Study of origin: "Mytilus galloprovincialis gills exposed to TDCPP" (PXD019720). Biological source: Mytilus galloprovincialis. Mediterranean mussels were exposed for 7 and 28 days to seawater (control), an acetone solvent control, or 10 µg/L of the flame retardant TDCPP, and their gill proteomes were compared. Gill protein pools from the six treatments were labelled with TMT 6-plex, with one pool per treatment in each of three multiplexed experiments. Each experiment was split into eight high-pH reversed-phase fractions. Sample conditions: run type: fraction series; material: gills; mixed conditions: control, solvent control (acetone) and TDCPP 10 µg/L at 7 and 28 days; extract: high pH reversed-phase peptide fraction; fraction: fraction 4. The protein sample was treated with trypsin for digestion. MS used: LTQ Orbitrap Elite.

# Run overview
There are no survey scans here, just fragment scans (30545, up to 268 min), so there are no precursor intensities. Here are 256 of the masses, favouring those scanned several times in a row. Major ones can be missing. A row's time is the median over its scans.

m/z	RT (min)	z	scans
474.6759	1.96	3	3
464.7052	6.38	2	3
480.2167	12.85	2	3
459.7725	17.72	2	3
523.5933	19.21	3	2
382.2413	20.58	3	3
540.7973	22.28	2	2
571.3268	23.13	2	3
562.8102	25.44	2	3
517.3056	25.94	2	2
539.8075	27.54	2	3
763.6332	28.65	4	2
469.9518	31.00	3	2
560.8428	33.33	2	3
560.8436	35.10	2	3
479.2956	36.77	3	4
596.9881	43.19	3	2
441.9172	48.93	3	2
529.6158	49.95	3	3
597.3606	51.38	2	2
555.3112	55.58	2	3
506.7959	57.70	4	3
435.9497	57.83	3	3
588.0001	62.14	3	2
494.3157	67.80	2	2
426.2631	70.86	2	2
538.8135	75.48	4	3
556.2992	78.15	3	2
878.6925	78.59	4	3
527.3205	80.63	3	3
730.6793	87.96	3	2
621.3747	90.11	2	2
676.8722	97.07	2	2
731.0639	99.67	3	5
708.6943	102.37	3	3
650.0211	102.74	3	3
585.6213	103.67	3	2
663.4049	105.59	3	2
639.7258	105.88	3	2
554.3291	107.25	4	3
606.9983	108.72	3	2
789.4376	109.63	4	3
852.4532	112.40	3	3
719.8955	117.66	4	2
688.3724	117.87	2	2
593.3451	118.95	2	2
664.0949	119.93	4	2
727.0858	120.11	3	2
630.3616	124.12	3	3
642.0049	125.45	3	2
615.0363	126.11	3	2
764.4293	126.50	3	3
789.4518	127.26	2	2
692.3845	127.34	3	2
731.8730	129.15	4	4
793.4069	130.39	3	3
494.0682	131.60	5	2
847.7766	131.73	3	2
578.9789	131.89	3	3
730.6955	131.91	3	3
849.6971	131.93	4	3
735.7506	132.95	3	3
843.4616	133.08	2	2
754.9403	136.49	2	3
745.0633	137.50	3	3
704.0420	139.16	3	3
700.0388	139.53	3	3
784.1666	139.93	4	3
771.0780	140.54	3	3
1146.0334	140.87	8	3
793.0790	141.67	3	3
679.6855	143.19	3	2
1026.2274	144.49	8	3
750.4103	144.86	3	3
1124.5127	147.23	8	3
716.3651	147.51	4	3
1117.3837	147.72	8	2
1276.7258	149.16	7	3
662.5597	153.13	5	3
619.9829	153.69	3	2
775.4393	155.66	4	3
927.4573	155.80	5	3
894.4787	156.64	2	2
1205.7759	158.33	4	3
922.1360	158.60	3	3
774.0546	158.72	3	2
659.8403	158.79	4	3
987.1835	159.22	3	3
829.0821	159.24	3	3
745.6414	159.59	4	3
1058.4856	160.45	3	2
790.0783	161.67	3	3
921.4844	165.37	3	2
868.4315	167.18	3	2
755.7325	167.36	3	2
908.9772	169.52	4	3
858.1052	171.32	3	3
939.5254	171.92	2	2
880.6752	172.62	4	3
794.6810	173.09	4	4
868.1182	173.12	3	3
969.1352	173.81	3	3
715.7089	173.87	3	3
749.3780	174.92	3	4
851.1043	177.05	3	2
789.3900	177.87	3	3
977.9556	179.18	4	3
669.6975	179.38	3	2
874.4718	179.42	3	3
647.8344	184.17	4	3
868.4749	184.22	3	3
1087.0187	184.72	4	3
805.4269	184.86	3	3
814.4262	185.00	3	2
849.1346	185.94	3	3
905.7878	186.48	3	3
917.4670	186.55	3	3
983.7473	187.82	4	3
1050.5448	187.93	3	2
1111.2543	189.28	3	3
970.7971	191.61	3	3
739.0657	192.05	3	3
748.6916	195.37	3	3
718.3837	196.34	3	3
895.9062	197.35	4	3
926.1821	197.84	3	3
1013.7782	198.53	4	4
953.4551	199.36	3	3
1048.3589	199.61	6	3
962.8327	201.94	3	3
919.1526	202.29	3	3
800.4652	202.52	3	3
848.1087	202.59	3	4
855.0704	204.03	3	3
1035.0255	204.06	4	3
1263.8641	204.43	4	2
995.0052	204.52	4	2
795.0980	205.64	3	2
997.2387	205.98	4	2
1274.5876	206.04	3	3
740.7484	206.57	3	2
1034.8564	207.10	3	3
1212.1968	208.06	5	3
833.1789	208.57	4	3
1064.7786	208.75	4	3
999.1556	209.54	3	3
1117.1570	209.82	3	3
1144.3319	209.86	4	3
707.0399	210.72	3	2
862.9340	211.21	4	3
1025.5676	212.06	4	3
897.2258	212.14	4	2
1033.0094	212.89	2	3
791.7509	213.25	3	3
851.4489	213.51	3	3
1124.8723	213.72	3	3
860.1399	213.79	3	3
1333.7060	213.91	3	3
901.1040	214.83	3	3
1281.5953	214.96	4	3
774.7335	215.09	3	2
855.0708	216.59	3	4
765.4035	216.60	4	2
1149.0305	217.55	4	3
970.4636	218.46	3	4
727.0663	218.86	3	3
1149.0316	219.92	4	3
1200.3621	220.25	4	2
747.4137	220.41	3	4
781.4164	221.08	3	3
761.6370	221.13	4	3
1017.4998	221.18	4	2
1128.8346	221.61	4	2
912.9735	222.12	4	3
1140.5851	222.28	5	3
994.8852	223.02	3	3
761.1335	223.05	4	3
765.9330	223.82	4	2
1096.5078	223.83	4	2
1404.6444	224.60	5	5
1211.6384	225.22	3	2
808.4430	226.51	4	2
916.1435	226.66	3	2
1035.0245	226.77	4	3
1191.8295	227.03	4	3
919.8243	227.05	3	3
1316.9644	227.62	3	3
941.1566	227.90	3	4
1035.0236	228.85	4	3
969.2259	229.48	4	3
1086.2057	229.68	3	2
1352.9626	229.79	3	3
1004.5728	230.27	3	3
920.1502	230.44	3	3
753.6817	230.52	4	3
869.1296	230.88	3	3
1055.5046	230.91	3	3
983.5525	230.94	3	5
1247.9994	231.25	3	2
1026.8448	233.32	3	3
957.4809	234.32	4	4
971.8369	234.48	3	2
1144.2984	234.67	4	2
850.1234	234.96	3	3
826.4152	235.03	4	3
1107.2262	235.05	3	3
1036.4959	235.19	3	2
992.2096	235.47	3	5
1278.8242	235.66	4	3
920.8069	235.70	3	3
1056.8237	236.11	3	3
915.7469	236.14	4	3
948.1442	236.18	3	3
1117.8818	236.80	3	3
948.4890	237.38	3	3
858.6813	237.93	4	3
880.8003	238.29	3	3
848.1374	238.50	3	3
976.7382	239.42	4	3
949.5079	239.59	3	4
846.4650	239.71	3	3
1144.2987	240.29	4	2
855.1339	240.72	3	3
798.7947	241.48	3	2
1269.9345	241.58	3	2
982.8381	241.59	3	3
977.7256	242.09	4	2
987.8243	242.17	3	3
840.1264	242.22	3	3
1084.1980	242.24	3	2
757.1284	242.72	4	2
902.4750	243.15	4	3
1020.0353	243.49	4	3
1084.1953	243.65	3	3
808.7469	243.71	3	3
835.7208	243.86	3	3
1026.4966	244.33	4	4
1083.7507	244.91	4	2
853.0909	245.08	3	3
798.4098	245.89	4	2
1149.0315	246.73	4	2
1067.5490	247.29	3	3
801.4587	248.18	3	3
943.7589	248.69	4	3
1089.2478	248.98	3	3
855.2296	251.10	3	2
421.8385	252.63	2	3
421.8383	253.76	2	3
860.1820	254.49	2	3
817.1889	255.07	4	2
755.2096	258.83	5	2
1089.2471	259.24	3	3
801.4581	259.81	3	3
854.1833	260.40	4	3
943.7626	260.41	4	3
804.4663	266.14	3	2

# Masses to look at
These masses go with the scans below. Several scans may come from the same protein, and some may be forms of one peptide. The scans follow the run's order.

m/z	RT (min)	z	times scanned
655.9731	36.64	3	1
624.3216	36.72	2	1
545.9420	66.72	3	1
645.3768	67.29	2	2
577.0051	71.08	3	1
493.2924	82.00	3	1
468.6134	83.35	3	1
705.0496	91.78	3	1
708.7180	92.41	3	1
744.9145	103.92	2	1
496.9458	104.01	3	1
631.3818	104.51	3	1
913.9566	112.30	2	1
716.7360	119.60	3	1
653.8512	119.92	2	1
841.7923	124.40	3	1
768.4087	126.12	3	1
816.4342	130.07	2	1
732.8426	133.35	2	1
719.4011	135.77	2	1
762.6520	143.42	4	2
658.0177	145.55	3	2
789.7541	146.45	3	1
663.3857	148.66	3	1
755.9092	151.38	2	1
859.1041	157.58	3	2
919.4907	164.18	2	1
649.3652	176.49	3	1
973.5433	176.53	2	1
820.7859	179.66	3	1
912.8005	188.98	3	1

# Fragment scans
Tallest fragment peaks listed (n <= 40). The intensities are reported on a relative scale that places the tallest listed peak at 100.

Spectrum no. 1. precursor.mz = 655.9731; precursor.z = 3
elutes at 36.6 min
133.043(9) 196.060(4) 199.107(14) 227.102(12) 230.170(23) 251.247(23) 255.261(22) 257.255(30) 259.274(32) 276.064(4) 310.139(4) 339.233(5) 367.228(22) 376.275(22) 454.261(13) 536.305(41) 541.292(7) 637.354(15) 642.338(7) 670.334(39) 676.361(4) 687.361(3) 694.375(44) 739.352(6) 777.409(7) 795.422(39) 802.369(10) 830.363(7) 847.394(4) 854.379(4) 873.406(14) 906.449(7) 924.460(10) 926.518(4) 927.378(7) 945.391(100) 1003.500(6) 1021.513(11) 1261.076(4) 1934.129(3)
Candidate sequences:
1) [TMT6plex]-HSSEC[Carbamidomethyl]DPETGTC[Carbamidomethyl]K[TMT6plex], probability 0.99
Assigned peaks:
b6: 945.39
y4: 694.38
y2: 536.31
y5: 795.42
b4: 670.33
tag ion: 230.17
b1: 367.23
y1: 376.28
y3: 637.35
int. PE-CO: 199.11
b2: 454.26
int. PE: 227.10
y7: 1021.51
a5: 802.37
y6: 924.46
imm C(cam): 133.04
b3: 541.29
y6-H2O: 906.45
b6-H2O: 927.38
a4: 642.34
b5: 830.36
y5-H2O: 777.41
y7-H2O: 1003.50
a1: 339.23
y4-H2O: 676.36
int. C[Carbamidomethyl]D: 276.06

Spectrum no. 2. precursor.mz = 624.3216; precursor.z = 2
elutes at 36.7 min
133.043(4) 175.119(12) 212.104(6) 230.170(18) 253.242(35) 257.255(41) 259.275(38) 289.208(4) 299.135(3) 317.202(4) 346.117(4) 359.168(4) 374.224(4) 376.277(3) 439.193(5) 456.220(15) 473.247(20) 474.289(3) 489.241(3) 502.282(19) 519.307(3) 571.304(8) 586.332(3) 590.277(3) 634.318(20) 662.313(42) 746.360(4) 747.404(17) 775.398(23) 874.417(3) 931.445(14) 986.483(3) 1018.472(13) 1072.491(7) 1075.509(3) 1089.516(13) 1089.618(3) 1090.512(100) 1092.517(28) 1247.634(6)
Candidate sequences:
1) [TMT6plex]-SGQC[Carbamidomethyl]IPNSR, probability 0.99
Assigned peaks:
b4: 662.31
b5: 775.40
a4: 634.32
y4: 473.25
b3: 502.28
tag ion: 230.17
a5: 747.40
y4-NH3: 456.22
y8: 931.45
y1: 175.12
precursor: 1247.63
y3-NH3: 359.17
b2: 374.22
y6: 746.36
a1: 289.21
imm C(cam): 133.04
int. GQC[Carbamidomethyl]: 346.12
b1: 317.20
a3: 474.29
int. PNS: 299.14
y5: 586.33
y7: 874.42

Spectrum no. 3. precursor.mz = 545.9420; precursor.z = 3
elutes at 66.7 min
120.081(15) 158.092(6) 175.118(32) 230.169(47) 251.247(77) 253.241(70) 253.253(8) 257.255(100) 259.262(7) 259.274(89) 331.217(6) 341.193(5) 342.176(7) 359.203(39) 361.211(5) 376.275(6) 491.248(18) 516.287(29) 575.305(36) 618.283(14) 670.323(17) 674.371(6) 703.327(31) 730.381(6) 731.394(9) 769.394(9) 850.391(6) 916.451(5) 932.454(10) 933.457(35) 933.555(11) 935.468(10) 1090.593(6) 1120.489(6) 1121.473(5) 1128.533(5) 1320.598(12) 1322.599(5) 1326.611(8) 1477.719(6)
Candidate sequences:
1) [TMT6plex]-TC[Carbamidomethyl]PDFVGRDPSR, probability 0.99
Assigned peaks:
tag ion: 230.17
y3: 359.20
y1: 175.12
b4: 703.33
b2: 491.25
y6-NH3: 670.32
imm F: 120.08
y7-NH3: 769.39
y3-NH3: 342.18
y1-NH3: 158.09
b1: 331.22
b5: 850.39
y10-NH3: 1128.53
y3-H2O: 341.19

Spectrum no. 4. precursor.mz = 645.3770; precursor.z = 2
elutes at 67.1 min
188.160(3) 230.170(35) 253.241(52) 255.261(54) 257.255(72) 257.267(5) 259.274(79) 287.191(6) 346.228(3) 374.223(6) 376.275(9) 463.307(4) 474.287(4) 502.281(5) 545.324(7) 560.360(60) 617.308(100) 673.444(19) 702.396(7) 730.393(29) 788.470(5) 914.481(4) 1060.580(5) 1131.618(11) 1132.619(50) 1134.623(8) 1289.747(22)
Candidate sequences:
1) [TMT6plex]-GSQDIPSK[TMT6plex], probability 0.99
Assigned peaks:
b4: 617.31
y3: 560.36
tag ion: 230.17
b5: 730.39
precursor: 1289.75
y4: 673.44
y1: 376.28
a5: 702.40
b2: 374.22
b1: 287.19
b3: 502.28
y5: 788.47
y2: 463.31
b7: 914.48
a3: 474.29
a2: 346.23

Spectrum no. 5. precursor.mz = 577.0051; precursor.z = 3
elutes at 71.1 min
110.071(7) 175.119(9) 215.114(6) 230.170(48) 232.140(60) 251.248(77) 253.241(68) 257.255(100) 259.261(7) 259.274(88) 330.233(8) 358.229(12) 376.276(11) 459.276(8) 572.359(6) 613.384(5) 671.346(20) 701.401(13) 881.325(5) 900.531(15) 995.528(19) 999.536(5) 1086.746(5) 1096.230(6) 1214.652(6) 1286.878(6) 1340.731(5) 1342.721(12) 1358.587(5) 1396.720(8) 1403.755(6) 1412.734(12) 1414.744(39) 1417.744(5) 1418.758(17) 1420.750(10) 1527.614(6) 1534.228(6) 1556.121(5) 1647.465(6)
Candidate sequences:
1) [TMT6plex]-QTIEK[TMT6plex]PLNDGR, probability 0.99
Assigned peaks:
y2: 232.14
tag ion: 230.17
y6: 671.35
b4: 701.40
b1: 358.23
y1: 175.12
b2: 459.28
a1: 330.23
y2-NH3: 215.11
b3: 572.36

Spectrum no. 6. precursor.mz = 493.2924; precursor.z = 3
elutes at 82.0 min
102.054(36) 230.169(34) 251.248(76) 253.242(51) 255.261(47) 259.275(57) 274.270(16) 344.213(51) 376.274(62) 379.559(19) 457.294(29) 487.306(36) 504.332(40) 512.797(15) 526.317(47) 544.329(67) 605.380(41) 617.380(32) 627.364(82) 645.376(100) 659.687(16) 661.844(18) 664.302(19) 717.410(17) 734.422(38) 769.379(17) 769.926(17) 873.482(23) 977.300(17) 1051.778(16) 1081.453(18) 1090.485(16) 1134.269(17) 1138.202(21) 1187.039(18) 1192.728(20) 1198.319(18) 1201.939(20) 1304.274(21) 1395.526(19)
Candidate sequences:
1) [TMT6plex]-NLSTVETQK[TMT6plex], probability 0.99
Assigned peaks:
b4: 645.38
b4-H2O: 627.36
b3: 544.33
y1: 376.27
b1: 344.21
b3-H2O: 526.32
y3: 605.38
y2: 504.33
y4: 734.42
imm E: 102.05
y2-NH3: 487.31
tag ion: 230.17
a4: 617.38
b2: 457.29
b6: 873.48

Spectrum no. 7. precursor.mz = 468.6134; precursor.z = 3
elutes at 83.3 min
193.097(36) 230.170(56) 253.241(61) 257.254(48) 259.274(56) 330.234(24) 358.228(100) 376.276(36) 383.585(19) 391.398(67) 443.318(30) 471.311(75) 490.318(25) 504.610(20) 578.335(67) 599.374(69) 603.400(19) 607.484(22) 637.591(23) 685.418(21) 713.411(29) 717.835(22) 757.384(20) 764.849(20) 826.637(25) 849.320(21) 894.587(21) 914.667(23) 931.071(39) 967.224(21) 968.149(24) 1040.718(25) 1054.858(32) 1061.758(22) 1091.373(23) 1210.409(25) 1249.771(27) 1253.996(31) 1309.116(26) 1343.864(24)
Candidate sequences:
1) [TMT6plex]-QIQNLDSK[TMT6plex], probability 0.98
Assigned peaks:
b1: 358.23
b2: 471.31
b3: 599.37
y3: 578.34
tag ion: 230.17
y1: 376.28
a2: 443.32
b4: 713.41
a1: 330.23
a4: 685.42

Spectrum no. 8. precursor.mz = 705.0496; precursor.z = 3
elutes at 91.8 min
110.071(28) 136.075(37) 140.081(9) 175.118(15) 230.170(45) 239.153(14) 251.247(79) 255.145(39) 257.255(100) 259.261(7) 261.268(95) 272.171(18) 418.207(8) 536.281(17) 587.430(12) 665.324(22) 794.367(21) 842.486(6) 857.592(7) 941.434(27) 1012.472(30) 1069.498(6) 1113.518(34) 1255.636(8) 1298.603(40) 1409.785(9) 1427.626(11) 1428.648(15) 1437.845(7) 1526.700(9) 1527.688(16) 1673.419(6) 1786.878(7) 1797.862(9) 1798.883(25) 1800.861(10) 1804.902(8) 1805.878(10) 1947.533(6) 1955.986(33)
Candidate sequences:
1) [TMT6plex]-K[TMT6plex]VEGQTAFEETYPR, probability 0.99
Assigned peaks:
tag ion: 230.17
y11: 1298.60
y2-NH3: 255.15
imm Y: 136.08
y9: 1113.52
y8: 1012.47
y7: 941.43
y5: 665.32
y6: 794.37
y2: 272.17
y4: 536.28
y1: 175.12
b1: 587.43
y13: 1526.70
y3-NH3: 418.21

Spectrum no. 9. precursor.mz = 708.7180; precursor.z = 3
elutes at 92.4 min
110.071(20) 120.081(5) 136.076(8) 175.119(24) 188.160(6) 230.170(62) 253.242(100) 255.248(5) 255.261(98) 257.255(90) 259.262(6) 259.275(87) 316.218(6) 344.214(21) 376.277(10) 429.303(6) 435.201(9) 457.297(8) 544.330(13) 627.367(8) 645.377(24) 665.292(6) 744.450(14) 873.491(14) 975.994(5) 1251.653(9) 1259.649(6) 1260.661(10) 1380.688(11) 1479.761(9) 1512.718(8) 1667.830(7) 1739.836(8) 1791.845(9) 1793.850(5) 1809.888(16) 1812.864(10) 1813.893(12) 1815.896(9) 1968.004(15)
Against scan 6, the neutral mass is about 646.28 Da heavier. Recurring here: scan 6's b1, b2, b3, b4 and b6. Shifted by that mass: scan 6's y3 to 1251.65 (y8 here), y4 to 1380.69 (y9 here).
Candidate sequences:
1) [TMT6plex]-NLSTVETQK[TMT6plex]TEMER, probability 0.99
Assigned peaks:
tag ion: 230.17
b4: 645.38
y1: 175.12
b1: 344.21
b6: 873.49
b5: 744.45
b3: 544.33
y9: 1380.69
y10: 1479.76
y3: 435.20
y8: 1251.65
b2: 457.30
b4-H2O: 627.37
y12: 1667.83
y5: 665.29
a2: 429.30
a1: 316.22

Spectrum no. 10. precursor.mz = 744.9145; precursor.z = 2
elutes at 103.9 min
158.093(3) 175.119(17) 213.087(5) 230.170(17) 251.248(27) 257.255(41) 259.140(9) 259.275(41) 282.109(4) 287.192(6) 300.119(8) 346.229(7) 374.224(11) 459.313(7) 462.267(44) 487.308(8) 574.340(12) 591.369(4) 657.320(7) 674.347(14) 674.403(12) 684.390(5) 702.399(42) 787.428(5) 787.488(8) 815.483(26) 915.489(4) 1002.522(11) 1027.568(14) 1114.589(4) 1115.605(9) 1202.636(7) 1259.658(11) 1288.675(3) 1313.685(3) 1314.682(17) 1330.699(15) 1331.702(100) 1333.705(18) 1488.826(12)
Candidate sequences:
1) [TMT6plex]-GSLSQLPDSVTR, probability 0.99
Assigned peaks:
y4: 462.27
b5: 702.40
b6: 815.48
tag ion: 230.17
y1: 175.12
b8: 1027.57
y6: 674.35
b4: 574.34
a5: 674.40
precursor: 1488.83
b2: 374.22
y9: 1002.52
y10: 1115.61
y2-NH3: 259.14
int. PDS: 300.12
b3: 487.31
a6: 787.49
a3: 459.31
y6-NH3: 657.32
a2: 346.23
y11: 1202.64
b1: 287.19
int. PD: 213.09
b5-H2O: 684.39
y7: 787.43
y8: 915.49
b9: 1114.59
int. PDS-H2O: 282.11
y1-NH3: 158.09

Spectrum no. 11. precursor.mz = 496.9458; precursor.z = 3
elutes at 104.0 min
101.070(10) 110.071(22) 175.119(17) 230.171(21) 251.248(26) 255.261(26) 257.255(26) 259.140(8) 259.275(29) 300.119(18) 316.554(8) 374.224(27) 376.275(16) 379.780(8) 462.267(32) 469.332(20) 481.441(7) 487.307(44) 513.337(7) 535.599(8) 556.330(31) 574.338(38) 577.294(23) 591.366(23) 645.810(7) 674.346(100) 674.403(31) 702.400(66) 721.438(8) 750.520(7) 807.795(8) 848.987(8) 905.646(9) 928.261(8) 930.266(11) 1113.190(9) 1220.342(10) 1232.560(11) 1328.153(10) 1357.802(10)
The same neutral mass as scan 10, in a different charge state and at about the same time. The peaks in common include scan 10's b2, b3, b4, b5, y1, y4 and y6.
Candidate sequences:
1) [TMT6plex]-GSLSQLPDSVTR, probability 0.99
Assigned peaks:
y6: 674.35
b5: 702.40
b3: 487.31
b4: 574.34
y4: 462.27
a5: 674.40
b4-H2O: 556.33
b2: 374.22
y5: 577.29
tag ion: 230.17
int. PDS: 300.12
y1: 175.12
imm Q: 101.07
y2-NH3: 259.14

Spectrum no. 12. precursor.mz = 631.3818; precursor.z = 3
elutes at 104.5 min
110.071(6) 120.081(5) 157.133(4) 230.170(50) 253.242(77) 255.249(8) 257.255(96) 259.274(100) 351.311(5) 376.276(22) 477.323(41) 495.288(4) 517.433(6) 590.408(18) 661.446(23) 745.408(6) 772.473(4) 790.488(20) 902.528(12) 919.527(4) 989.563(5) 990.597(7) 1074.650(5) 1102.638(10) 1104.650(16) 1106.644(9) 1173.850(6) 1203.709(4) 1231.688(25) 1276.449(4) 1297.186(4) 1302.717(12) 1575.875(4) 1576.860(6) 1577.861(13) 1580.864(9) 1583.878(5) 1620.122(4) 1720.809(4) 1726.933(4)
Candidate sequences:
1) [TMT6plex]-K[TMT6plex]AEDSLEAITK[TMT6plex], probability 0.99
Assigned peaks:
tag ion: 230.17
y2: 477.32
b7: 1231.69
y4: 661.45
y1: 376.28
y5: 790.49
y3: 590.41
b4: 902.53
b8: 1302.72
b6: 1102.64
y7: 990.60
b5: 989.56
a6: 1074.65
y5-H2O: 772.47
b5²⁺: 495.29

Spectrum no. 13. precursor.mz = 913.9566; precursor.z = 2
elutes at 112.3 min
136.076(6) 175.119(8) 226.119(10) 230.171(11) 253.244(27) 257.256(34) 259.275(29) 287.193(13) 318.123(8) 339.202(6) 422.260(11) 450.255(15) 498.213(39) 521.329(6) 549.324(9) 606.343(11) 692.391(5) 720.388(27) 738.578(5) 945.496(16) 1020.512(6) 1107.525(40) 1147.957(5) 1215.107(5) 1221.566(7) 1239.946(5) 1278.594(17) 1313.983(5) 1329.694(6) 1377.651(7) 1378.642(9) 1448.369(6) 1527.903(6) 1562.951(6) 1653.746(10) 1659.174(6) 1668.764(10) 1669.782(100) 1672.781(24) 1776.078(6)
Candidate sequences:
1) [TMT6plex]-GYVGNPQIVGDYC[Carbamidomethyl]R, probability 0.99
Assigned peaks:
y9: 1107.53
y3: 498.21
b5: 720.39
y11: 1278.59
b7: 945.50
b2: 450.26
b1: 287.19
a2: 422.26
tag ion: 230.17
b4: 606.34
int. PQ: 226.12
b3: 549.32
y2-NH3: 318.12
y1: 175.12
y10: 1221.57
y12: 1377.65
int. PQI: 339.20
a3: 521.33
imm Y: 136.08
b11: 1329.69
a5: 692.39

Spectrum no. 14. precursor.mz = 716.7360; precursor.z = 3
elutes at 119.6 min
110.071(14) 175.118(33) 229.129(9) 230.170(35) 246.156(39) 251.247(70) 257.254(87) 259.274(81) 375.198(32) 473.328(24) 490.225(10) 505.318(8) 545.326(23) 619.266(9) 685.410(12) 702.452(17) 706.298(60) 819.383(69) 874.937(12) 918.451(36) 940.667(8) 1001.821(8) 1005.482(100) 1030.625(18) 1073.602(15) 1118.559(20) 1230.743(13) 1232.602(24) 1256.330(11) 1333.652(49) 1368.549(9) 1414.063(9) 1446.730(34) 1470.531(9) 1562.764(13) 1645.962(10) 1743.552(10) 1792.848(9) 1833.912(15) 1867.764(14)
Candidate sequences:
1) [TMT6plex]-K[TMT6plex]DITNLSVISEDEAR, probability 0.99
Assigned peaks:
y9: 1005.48
y7: 819.38
y6: 706.30
y12: 1333.65
y2: 246.16
y8: 918.45
tag ion: 230.17
y13: 1446.73
y1: 175.12
y3: 375.20
y11: 1232.60
y10: 1118.56
b5: 1030.63
b2: 702.45
b7: 1230.74
y4: 490.23
y5: 619.27
y2-NH3: 229.13

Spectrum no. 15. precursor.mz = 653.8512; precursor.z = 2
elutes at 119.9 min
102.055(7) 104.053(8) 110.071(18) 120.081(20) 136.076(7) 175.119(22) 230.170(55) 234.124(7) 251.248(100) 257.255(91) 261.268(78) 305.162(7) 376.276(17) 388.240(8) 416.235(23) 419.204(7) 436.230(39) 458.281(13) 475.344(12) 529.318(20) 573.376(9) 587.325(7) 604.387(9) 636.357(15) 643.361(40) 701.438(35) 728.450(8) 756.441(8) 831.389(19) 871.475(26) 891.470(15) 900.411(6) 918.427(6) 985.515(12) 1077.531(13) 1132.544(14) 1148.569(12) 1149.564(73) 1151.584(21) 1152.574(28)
Candidate sequences:
1) [TMT6plex]-GEINLDNFR, probability 0.99
Assigned peaks:
tag ion: 230.17
b4: 643.36
y3: 436.23
b6: 871.48
b2: 416.24
y1: 175.12
b3: 529.32
imm F: 120.08
y7: 891.47
b7: 985.52
a5: 728.45
a2: 388.24
b5: 756.44
imm E: 102.06
y2-NH3: 305.16
y3-NH3: 419.20

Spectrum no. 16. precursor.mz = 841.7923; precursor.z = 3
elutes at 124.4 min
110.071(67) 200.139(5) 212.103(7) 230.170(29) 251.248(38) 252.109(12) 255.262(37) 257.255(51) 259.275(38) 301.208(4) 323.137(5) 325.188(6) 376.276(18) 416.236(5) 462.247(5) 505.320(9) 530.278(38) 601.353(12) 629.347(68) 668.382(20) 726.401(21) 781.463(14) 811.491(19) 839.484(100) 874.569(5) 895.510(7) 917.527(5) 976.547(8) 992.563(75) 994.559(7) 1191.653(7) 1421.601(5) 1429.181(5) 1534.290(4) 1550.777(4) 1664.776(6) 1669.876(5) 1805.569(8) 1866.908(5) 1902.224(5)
Candidate sequences:
1) [TMT6plex]-AN[Deamidated]NVPIHNLEAQPNLYEK[TMT6plex], probability 0.90
2) [TMT6plex]-ANN[Deamidated]VPIHNLEAQPNLYEK[TMT6plex], probability 0.10
Localization is not certain.
Assigned peaks, assuming the first:
b6: 839.48
y6: 992.56
b4: 629.35
imm H: 110.07
b3: 530.28
tag ion: 230.17
b5: 726.40
y3: 668.38
a6: 811.49
y1: 376.28
y4: 781.46
int. HN: 252.11
a4: 601.35
y2: 505.32
b7: 976.55
y5: 895.51
int. PN: 212.10
y8: 1191.65
int. PNL: 325.19
b2: 416.24
int. PIHN: 462.25
b1: 301.21

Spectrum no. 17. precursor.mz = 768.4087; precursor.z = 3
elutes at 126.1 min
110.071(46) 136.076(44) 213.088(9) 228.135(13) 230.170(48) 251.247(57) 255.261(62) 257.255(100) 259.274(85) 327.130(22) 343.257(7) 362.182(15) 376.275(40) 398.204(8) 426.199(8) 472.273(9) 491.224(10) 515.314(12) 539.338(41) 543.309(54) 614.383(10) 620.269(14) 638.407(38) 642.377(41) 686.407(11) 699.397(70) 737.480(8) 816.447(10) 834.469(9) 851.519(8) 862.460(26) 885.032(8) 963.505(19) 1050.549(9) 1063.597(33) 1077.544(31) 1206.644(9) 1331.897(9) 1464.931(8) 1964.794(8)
Candidate sequences:
1) [TMT6plex]-GANAVGYTNYPDNVVYK[TMT6plex], probability 0.99
Assigned peaks:
b6: 699.40
b4: 543.31
tag ion: 230.17
imm Y: 136.08
y2: 539.34
b5: 642.38
y1: 376.28
y3: 638.41
y7: 1063.60
b9: 1077.54
b7: 862.46
int. PDN: 327.13
b8: 963.51
int. AVG: 228.14
a4: 515.31
a5: 614.38
int. PD: 213.09
b3: 472.27
a7: 834.47
int. PDNV: 426.20
y5: 851.52
y4: 737.48

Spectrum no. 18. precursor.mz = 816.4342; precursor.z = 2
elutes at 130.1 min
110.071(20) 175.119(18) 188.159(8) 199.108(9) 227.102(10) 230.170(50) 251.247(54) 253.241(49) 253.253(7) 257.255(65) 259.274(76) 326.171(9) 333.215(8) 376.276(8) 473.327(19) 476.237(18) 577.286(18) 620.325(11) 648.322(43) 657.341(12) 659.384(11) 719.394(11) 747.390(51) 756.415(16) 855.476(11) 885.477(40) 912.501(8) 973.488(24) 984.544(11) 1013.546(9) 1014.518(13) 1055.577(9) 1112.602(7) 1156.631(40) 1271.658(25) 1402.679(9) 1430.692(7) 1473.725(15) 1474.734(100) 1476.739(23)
Candidate sequences:
1) [TMT6plex]-MDTAVPEVTNLGR, probability 0.99
Assigned peaks:
b5: 747.39
tag ion: 230.17
b4: 648.32
y11: 1156.63
y8: 885.48
y12: 1271.66
b7: 973.49
b2: 476.24
b3: 577.29
y1: 175.12
a4: 620.33
y9: 984.54
y6: 659.38
a5: 719.39
int. VPE: 326.17
y10: 1055.58
a1: 333.22

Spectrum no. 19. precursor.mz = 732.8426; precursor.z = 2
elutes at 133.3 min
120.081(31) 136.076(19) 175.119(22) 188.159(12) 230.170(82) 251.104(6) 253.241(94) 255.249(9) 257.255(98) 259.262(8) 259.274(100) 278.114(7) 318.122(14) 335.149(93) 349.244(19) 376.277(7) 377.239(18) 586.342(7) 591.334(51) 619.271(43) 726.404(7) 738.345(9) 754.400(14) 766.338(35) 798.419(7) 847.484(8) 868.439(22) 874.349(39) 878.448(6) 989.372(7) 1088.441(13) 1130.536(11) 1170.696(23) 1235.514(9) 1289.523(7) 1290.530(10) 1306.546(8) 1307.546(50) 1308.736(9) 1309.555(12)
Candidate sequences:
1) [TMT6plex]-FVDYNFDC[Carbamidomethyl]R, probability 0.99
Assigned peaks:
y2: 335.15
tag ion: 230.17
b3: 591.33
y6: 874.35
imm F: 120.08
y1: 175.12
b5: 868.44
a1: 349.24
imm Y: 136.08
b1: 377.24
b4: 754.40
y2-NH3: 318.12
y8: 1088.44
b7: 1130.54
y7: 989.37
a4: 726.40

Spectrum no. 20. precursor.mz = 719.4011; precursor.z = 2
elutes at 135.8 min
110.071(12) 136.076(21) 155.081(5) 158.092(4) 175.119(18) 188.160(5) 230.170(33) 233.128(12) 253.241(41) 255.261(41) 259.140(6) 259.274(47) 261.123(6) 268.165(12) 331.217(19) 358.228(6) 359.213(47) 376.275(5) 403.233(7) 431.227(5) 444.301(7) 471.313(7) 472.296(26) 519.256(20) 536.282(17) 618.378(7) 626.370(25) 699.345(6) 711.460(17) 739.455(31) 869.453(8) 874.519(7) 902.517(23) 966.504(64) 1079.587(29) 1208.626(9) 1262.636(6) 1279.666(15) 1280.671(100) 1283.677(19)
Candidate sequences:
1) [TMT6plex]-ELPGLYPYTR, probability 0.99
Assigned peaks:
y8: 966.50
b1: 359.21
tag ion: 230.17
b5: 739.46
y9: 1079.59
b2: 472.30
b4: 626.37
b6: 902.52
imm Y: 136.08
y4-NH3: 519.26
a1: 331.22
y1: 175.12
a5: 711.46
y4: 536.28
int. YP-CO: 233.13
int. LPG: 268.17
y7: 869.45
a6: 874.52
a2: 444.30
y2-NH3: 259.14
int. YP: 261.12
y5: 699.35
int. PGLY: 431.23
int. PG: 155.08
y1-NH3: 158.09

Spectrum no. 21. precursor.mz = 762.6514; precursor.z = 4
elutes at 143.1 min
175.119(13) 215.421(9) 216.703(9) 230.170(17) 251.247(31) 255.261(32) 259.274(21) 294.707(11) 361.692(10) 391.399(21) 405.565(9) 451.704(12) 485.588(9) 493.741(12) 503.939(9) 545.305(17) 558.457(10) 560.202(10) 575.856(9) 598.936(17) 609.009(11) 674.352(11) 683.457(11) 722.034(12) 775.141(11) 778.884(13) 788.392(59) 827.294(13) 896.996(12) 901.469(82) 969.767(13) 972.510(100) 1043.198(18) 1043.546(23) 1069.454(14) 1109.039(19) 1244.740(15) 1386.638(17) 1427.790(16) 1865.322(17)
Candidate sequences:
1) [TMT6plex]-DK[TMT6plex]VQSLNMSLSDNNAALNELQER, probability 0.90
Assigned peaks:
y8: 972.51
y7: 901.47
y6: 788.39
y9: 1043.55
y12: 1386.64
tag ion: 230.17
y4: 545.31
y1: 175.12
y5: 674.35

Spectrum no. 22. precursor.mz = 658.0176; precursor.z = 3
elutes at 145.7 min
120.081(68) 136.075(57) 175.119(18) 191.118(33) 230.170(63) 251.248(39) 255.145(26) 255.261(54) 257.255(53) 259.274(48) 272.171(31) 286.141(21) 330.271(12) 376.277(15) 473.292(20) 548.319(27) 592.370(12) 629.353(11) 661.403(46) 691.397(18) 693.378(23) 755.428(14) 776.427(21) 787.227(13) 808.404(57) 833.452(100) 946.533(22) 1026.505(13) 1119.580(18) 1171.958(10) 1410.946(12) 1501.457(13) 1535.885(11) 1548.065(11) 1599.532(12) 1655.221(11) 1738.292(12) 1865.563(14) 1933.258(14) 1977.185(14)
Candidate sequences:
1) AFDK[TMT6plex]YGDIGDIYIPR, probability 0.99
Assigned peaks:
y7: 833.45
imm F: 120.08
tag ion: 230.17
imm Y: 136.08
y5: 661.40
a2: 191.12
y2: 272.17
y4: 548.32
y2-NH3: 255.15
int. DK[TMT6plex]YG: 693.38
y8: 946.53
y6: 776.43
int. GDI: 286.14
int. DK[TMT6plex]: 473.29
y1: 175.12
b4: 691.40
b7: 1026.51

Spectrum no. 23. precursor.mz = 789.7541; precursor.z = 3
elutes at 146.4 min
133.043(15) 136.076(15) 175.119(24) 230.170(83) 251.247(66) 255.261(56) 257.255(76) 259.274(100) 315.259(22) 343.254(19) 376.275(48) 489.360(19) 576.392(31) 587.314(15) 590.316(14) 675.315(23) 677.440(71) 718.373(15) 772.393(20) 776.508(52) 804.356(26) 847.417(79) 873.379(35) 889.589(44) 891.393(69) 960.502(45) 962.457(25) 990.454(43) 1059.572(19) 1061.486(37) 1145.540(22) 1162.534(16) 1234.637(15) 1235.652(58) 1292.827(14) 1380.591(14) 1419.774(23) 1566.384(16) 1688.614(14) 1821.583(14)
Candidate sequences:
1) [TMT6plex]-DNTDESVATC[Carbamidomethyl]GVIVTSLK[TMT6plex], probability 0.99
Assigned peaks:
tag ion: 230.17
y4: 677.44
b6: 891.39
y5: 776.51
y1: 376.28
y6: 889.59
b7: 990.45
b8: 1061.49
b6-H2O: 873.38
y3: 576.39
b5: 804.36
a7: 962.46
b4: 675.32
y2: 489.36
b9: 1162.53
imm C(cam): 133.04

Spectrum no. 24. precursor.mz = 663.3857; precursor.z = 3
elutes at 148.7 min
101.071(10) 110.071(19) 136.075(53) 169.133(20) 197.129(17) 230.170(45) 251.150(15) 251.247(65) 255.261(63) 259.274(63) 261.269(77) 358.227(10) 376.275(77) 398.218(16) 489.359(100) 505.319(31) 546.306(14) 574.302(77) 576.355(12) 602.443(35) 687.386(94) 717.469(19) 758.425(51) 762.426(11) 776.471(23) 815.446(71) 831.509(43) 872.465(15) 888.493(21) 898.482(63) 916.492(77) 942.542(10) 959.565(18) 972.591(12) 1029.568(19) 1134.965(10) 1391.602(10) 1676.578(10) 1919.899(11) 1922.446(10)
Candidate sequences:
1) [TMT6plex]-QSELAGTIQNDILK[TMT6plex], probability 0.99
Assigned peaks:
y2: 489.36
b4: 687.39
b3: 574.30
b7: 916.49
y1: 376.28
b6: 815.45
b7-H2O: 898.48
b5: 758.43
tag ion: 230.17
y5: 831.51
y3: 602.44
a7: 888.49
b8: 1029.57
y4: 717.47
y6: 959.57
a3: 546.31
b1: 358.23
y6-NH3: 942.54
imm Q: 101.07

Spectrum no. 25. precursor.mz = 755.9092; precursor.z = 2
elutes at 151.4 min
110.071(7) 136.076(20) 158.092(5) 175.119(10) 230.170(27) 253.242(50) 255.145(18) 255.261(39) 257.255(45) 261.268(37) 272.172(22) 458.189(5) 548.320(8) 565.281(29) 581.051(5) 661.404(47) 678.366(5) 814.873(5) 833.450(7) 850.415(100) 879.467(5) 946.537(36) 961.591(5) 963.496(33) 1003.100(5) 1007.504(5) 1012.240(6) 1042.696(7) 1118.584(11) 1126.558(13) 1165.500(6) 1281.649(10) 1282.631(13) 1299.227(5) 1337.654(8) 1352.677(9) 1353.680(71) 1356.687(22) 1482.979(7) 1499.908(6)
Compared with scan 22, this peptide measures about 461.23 Da lighter. The peaks in common include that scan's y1, y2, y4, y5, y7 and y8. Moved by the same mass: scan 22's b7 to 565.28 (b3 here).
Candidate sequences:
1) [TMT6plex]-YGDIGDIYIPR, probability 0.99
Assigned peaks:
b6: 850.42
y5: 661.40
y8: 946.54
b7: 963.50
b3: 565.28
tag ion: 230.17
y2: 272.17
imm Y: 136.08
y2-NH3: 255.15
b8: 1126.56
y10: 1118.58
y1: 175.12
y4: 548.32
y7: 833.45
b4: 678.37
y1-NH3: 158.09

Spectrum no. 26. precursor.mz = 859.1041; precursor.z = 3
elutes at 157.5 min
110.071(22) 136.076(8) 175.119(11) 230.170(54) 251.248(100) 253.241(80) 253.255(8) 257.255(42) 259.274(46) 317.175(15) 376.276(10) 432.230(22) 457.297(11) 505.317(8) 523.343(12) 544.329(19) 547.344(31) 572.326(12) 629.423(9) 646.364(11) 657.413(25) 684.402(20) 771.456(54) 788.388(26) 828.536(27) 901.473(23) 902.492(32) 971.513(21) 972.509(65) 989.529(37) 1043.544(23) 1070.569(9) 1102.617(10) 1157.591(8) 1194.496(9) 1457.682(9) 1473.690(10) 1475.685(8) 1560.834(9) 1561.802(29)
Against scan 21, this peptide measures about 472.29 Da lighter. Recurring here: that scan's y1, y6, y7, y8 and y9.
Candidate sequences:
1) [TMT6plex]-VQSLNMSLSDNNAALNELQER, probability 0.99
Assigned peaks:
y8: 972.51
b5: 771.46
tag ion: 230.17
b7: 989.53
b6: 902.49
y6: 788.39
b4: 657.41
y7: 901.47
y9: 1043.54
b7-H2O: 971.51
b3: 544.33
b2: 457.30
y1: 175.12
b8: 1102.62
y13: 1473.69
y10: 1157.59

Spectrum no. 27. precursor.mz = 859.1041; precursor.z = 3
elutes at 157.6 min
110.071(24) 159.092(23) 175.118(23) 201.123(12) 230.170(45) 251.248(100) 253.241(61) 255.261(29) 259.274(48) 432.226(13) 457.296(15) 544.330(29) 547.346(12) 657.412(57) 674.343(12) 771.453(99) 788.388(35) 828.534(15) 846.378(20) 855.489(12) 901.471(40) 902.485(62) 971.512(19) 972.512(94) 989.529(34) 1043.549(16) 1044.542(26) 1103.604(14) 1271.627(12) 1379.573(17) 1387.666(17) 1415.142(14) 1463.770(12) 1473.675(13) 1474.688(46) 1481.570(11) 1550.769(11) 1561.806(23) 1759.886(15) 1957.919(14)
Same precursor as scan 26 and at about the same time. The peaks in common include that scan's b6, b7, y1, y6, y7, y8, y9 and y13.
Candidate sequences:
1) [TMT6plex]-VQSLNMSLSDNNAALNELQER, probability 0.99
Assigned peaks:
b5: 771.45
y8: 972.51
b6: 902.49
b4: 657.41
tag ion: 230.17
y7: 901.47
y6: 788.39
b7: 989.53
b3: 544.33
y1: 175.12
b7-H2O: 971.51
y9: 1043.55
b2: 457.30
y13: 1473.68
y3: 432.23
y11: 1271.63
int. SL: 201.12
y5: 674.34

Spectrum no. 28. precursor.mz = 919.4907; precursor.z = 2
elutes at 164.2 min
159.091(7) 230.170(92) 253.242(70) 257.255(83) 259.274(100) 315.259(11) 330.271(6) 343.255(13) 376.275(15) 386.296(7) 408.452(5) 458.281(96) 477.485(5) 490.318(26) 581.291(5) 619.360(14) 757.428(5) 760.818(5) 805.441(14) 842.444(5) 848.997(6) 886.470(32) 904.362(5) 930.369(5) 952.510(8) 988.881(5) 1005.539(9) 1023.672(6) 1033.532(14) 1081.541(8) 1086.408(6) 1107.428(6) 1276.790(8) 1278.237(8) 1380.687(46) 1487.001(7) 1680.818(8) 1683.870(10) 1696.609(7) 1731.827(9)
Candidate sequences:
1) [TMT6plex]-LDPTTEFWENK[TMT6plex], probability 0.99
Assigned peaks:
b2: 458.28
tag ion: 230.17
y9: 1380.69
b6: 886.47
y2: 490.32
y1: 376.28
y4: 805.44
y3: 619.36
b7: 1033.53
b1: 343.26
a1: 315.26
a7: 1005.54
y5: 952.51
y6: 1081.54
imm W: 159.09
b5: 757.43

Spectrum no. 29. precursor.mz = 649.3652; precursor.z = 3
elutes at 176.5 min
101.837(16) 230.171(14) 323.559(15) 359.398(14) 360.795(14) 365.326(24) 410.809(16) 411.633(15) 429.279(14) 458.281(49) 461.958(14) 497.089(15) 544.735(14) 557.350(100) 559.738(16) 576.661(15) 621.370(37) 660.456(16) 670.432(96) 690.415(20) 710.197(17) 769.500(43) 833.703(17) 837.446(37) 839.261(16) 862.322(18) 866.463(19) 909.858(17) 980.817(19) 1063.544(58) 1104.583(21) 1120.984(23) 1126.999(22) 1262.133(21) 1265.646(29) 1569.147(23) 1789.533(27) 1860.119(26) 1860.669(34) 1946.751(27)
Candidate sequences:
1) [TMT6plex]-IDVIVNPETDGIIYR, probability 0.99
Assigned peaks:
b3: 557.35
b4: 670.43
y9: 1063.54
b2: 458.28
b5: 769.50
y5: 621.37
y7: 837.45
tag ion: 230.17

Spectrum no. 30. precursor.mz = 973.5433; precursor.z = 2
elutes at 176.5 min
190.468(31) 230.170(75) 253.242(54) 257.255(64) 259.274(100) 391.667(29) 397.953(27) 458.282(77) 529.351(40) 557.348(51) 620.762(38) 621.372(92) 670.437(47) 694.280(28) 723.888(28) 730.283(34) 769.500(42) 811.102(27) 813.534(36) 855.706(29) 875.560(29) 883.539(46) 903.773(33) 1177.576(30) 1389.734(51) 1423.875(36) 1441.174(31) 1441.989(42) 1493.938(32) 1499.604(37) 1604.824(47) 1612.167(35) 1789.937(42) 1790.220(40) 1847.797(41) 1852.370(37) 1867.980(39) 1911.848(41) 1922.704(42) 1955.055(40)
Same neutral mass as scan 29, in a different charge state and at about the same time. Shared peaks include scan 29's b2, b3, b4, b5 and y5.
Candidate sequences:
1) [TMT6plex]-IDVIVNPETDGIIYR, probability 0.90
Assigned peaks:
y5: 621.37
b2: 458.28
tag ion: 230.17
b3: 557.35
y12: 1389.73
b4: 670.44
b6: 883.54
b5: 769.50
a3: 529.35
y10: 1177.58

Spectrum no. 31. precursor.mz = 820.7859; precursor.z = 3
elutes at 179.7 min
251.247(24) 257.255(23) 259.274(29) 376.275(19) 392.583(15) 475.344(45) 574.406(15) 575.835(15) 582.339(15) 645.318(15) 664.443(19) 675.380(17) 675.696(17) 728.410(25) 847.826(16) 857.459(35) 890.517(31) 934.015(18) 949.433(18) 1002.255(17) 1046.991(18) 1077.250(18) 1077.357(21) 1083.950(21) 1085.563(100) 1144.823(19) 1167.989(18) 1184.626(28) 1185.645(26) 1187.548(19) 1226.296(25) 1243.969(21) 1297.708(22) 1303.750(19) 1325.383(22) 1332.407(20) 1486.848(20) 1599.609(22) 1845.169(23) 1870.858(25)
Candidate sequences:
1) [TMT6plex]-LAEQGEIDVLC[Carbamidomethyl]IDNSVVK[TMT6plex], probability 0.99
Assigned peaks:
b8: 1085.56
y2: 475.34
b6: 857.46
y6: 890.52
b9: 1184.63
b5: 728.41
b10: 1297.71
y1: 376.28
y3: 574.41

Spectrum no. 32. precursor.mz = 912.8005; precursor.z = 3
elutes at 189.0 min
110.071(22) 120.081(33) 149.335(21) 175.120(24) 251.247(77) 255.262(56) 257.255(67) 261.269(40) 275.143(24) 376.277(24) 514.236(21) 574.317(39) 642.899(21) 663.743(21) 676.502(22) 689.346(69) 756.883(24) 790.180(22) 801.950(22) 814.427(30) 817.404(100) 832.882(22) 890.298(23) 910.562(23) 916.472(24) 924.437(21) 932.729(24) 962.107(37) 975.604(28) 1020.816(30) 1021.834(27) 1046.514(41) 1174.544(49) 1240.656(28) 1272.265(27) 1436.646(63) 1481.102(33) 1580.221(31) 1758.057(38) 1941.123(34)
Candidate sequences:
1) [TMT6plex]-SWADQVEEFDINQQVDNLK[TMT6plex], probability 0.90
Assigned peaks:
b5: 817.40
b4: 689.35
b10: 1436.65
b8: 1174.54
b3: 574.32
imm F: 120.08
b6: 916.47
y1: 376.28

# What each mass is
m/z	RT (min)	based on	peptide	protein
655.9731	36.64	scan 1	[TMT6plex]-HSSEC[Carbamidomethyl]DPETGTC[Carbamidomethyl]K[TMT6plex]	Heparan sulfate proteoglycan 2 (Perlecan) (A0A8B6H9R0)
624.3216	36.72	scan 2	[TMT6plex]-SGQC[Carbamidomethyl]IPNSR	Heparan sulfate proteoglycan 2 (Perlecan) (A0A8B6H9R0)
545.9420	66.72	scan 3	[TMT6plex]-TC[Carbamidomethyl]PDFVGRDPSR	Heparan sulfate proteoglycan 2 (Perlecan) (A0A8B6H9R0)
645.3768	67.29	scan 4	[TMT6plex]-GSQDIPSK[TMT6plex]	Heparan sulfate proteoglycan 2 (Perlecan) (A0A8B6H9R0)
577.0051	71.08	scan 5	[TMT6plex]-QTIEK[TMT6plex]PLNDGR	Heparan sulfate proteoglycan 2 (Perlecan) (A0A8B6H9R0)
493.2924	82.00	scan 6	[TMT6plex]-NLSTVETQK[TMT6plex]	Rootletin (A0A8B6DRF6)
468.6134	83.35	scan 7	[TMT6plex]-QIQNLDSK[TMT6plex]	Rootletin (A0A8B6DRF6)
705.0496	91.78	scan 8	[TMT6plex]-K[TMT6plex]VEGQTAFEETYPR	Protein SSUH2 homolog (A0A8B6BW57)
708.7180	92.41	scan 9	[TMT6plex]-NLSTVETQK[TMT6plex]TEMER	Rootletin (A0A8B6DRF6)
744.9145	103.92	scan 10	[TMT6plex]-GSLSQLPDSVTR	Heparan sulfate proteoglycan 2 (Perlecan) (A0A8B6H9R0)
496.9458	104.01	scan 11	[TMT6plex]-GSLSQLPDSVTR	Heparan sulfate proteoglycan 2 (Perlecan) (A0A8B6H9R0)
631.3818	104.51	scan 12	[TMT6plex]-K[TMT6plex]AEDSLEAITK[TMT6plex]	methylmalonyl-CoA mutase (A0A8B6HIH7)
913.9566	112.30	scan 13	[TMT6plex]-GYVGNPQIVGDYC[Carbamidomethyl]R	Heparan sulfate proteoglycan 2 (Perlecan) (A0A8B6H9R0)
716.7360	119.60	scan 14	[TMT6plex]-K[TMT6plex]DITNLSVISEDEAR	Protein SSUH2 homolog (A0A8B6BW57)
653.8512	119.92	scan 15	[TMT6plex]-GEINLDNFR	Transporter (A0A8B6HK91)
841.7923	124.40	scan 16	[TMT6plex]-AN[Deamidated]NVPIHNLEAQPNLYEK[TMT6plex] (site uncertain)	Transporter (A0A8B6HK91)
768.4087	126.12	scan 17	[TMT6plex]-GANAVGYTNYPDNVVYK[TMT6plex]	Pyruvate carboxylase (A0A8B6G4G5)
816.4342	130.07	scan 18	[TMT6plex]-MDTAVPEVTNLGR	Heparan sulfate proteoglycan 2 (Perlecan) (A0A8B6H9R0)
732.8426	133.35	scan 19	[TMT6plex]-FVDYNFDC[Carbamidomethyl]R	acetate--CoA ligase (A0A8B6DFQ1)
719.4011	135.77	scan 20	[TMT6plex]-ELPGLYPYTR	methylmalonyl-CoA mutase (A0A8B6HIH7)
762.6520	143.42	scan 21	[TMT6plex]-DK[TMT6plex]VQSLNMSLSDNNAALNELQER	Rootletin (A0A8B6DRF6)
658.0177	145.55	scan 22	AFDK[TMT6plex]YGDIGDIYIPR	Splicing factor, arginine/serine-rich 2 (A0A8B6D9Q5)
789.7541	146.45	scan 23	[TMT6plex]-DNTDESVATC[Carbamidomethyl]GVIVTSLK[TMT6plex]	Heparan sulfate proteoglycan 2 (Perlecan) (A0A8B6H9R0)
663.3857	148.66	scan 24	[TMT6plex]-QSELAGTIQNDILK[TMT6plex]	methylmalonyl-CoA mutase (A0A8B6HIH7)
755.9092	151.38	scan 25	[TMT6plex]-YGDIGDIYIPR	Splicing factor, arginine/serine-rich 2 (A0A8B6D9Q5)
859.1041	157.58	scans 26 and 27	[TMT6plex]-VQSLNMSLSDNNAALNELQER	Rootletin (A0A8B6DRF6)
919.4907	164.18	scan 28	[TMT6plex]-LDPTTEFWENK[TMT6plex]	Transporter (A0A8B6HK91)
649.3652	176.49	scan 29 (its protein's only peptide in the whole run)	[TMT6plex]-IDVIVNPETDGIIYR	Ig-like domain-containing protein (A0A8B6BXG5) (rests on one peptide)
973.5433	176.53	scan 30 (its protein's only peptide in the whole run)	[TMT6plex]-IDVIVNPETDGIIYR	Ig-like domain-containing protein (A0A8B6BXG5) (rests on one peptide)
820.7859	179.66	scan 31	[TMT6plex]-LAEQGEIDVLC[Carbamidomethyl]IDNSVVK[TMT6plex]	methylmalonyl-CoA mutase (A0A8B6HIH7)
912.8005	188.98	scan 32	[TMT6plex]-SWADQVEEFDINQQVDNLK[TMT6plex]	RNA helicase (A0A8B6G7L2)

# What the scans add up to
- Scans 1, 2, 3, 4, 5, 10, 11, 13, 18 and 23: 9 peptides of Heparan sulfate proteoglycan 2 (Perlecan) (MGAL_10B082162, A0A8B6H9R0). These scans cover residues 163-173, 194-205, 531-539, 589-606, 639-646, 1514-1527, 1537-1548, 1826-1838 and 2177-2189 of its 2284 residues.
- Scans 6, 7, 9, 21, 26 and 27: 5 peptides of Rootletin (MGAL_10B000947, A0A8B6DRF6). These scans cover residues 21-28, 55-77 and 182-195 of its 210 residues.
- Scans 8 and 14: 2 peptides of Protein SSUH2 homolog (MGAL_10B031343, A0A8B6BW57). These scans cover residues 80-94 and 291-304 of its 385 residues.
- Scans 12, 20, 24 and 31: 4 peptides of methylmalonyl-CoA mutase (MGAL_10B076692, A0A8B6HIH7). These scans cover residues 79-88, 205-218, 489-506 and 524-534 of its 746 residues.
- Scans 15, 16 and 28: 3 peptides of Transporter (MGAL_10B032290, A0A8B6HK91). These scans cover residues 182-192, 587-595 and 603-620 of its 635 residues.
- Scans 22 and 25: 2 peptides of Splicing factor, arginine/serine-rich 2 (MGAL_10B030242, A0A8B6D9Q5). These scans cover residues 33-47 of its 195 residues.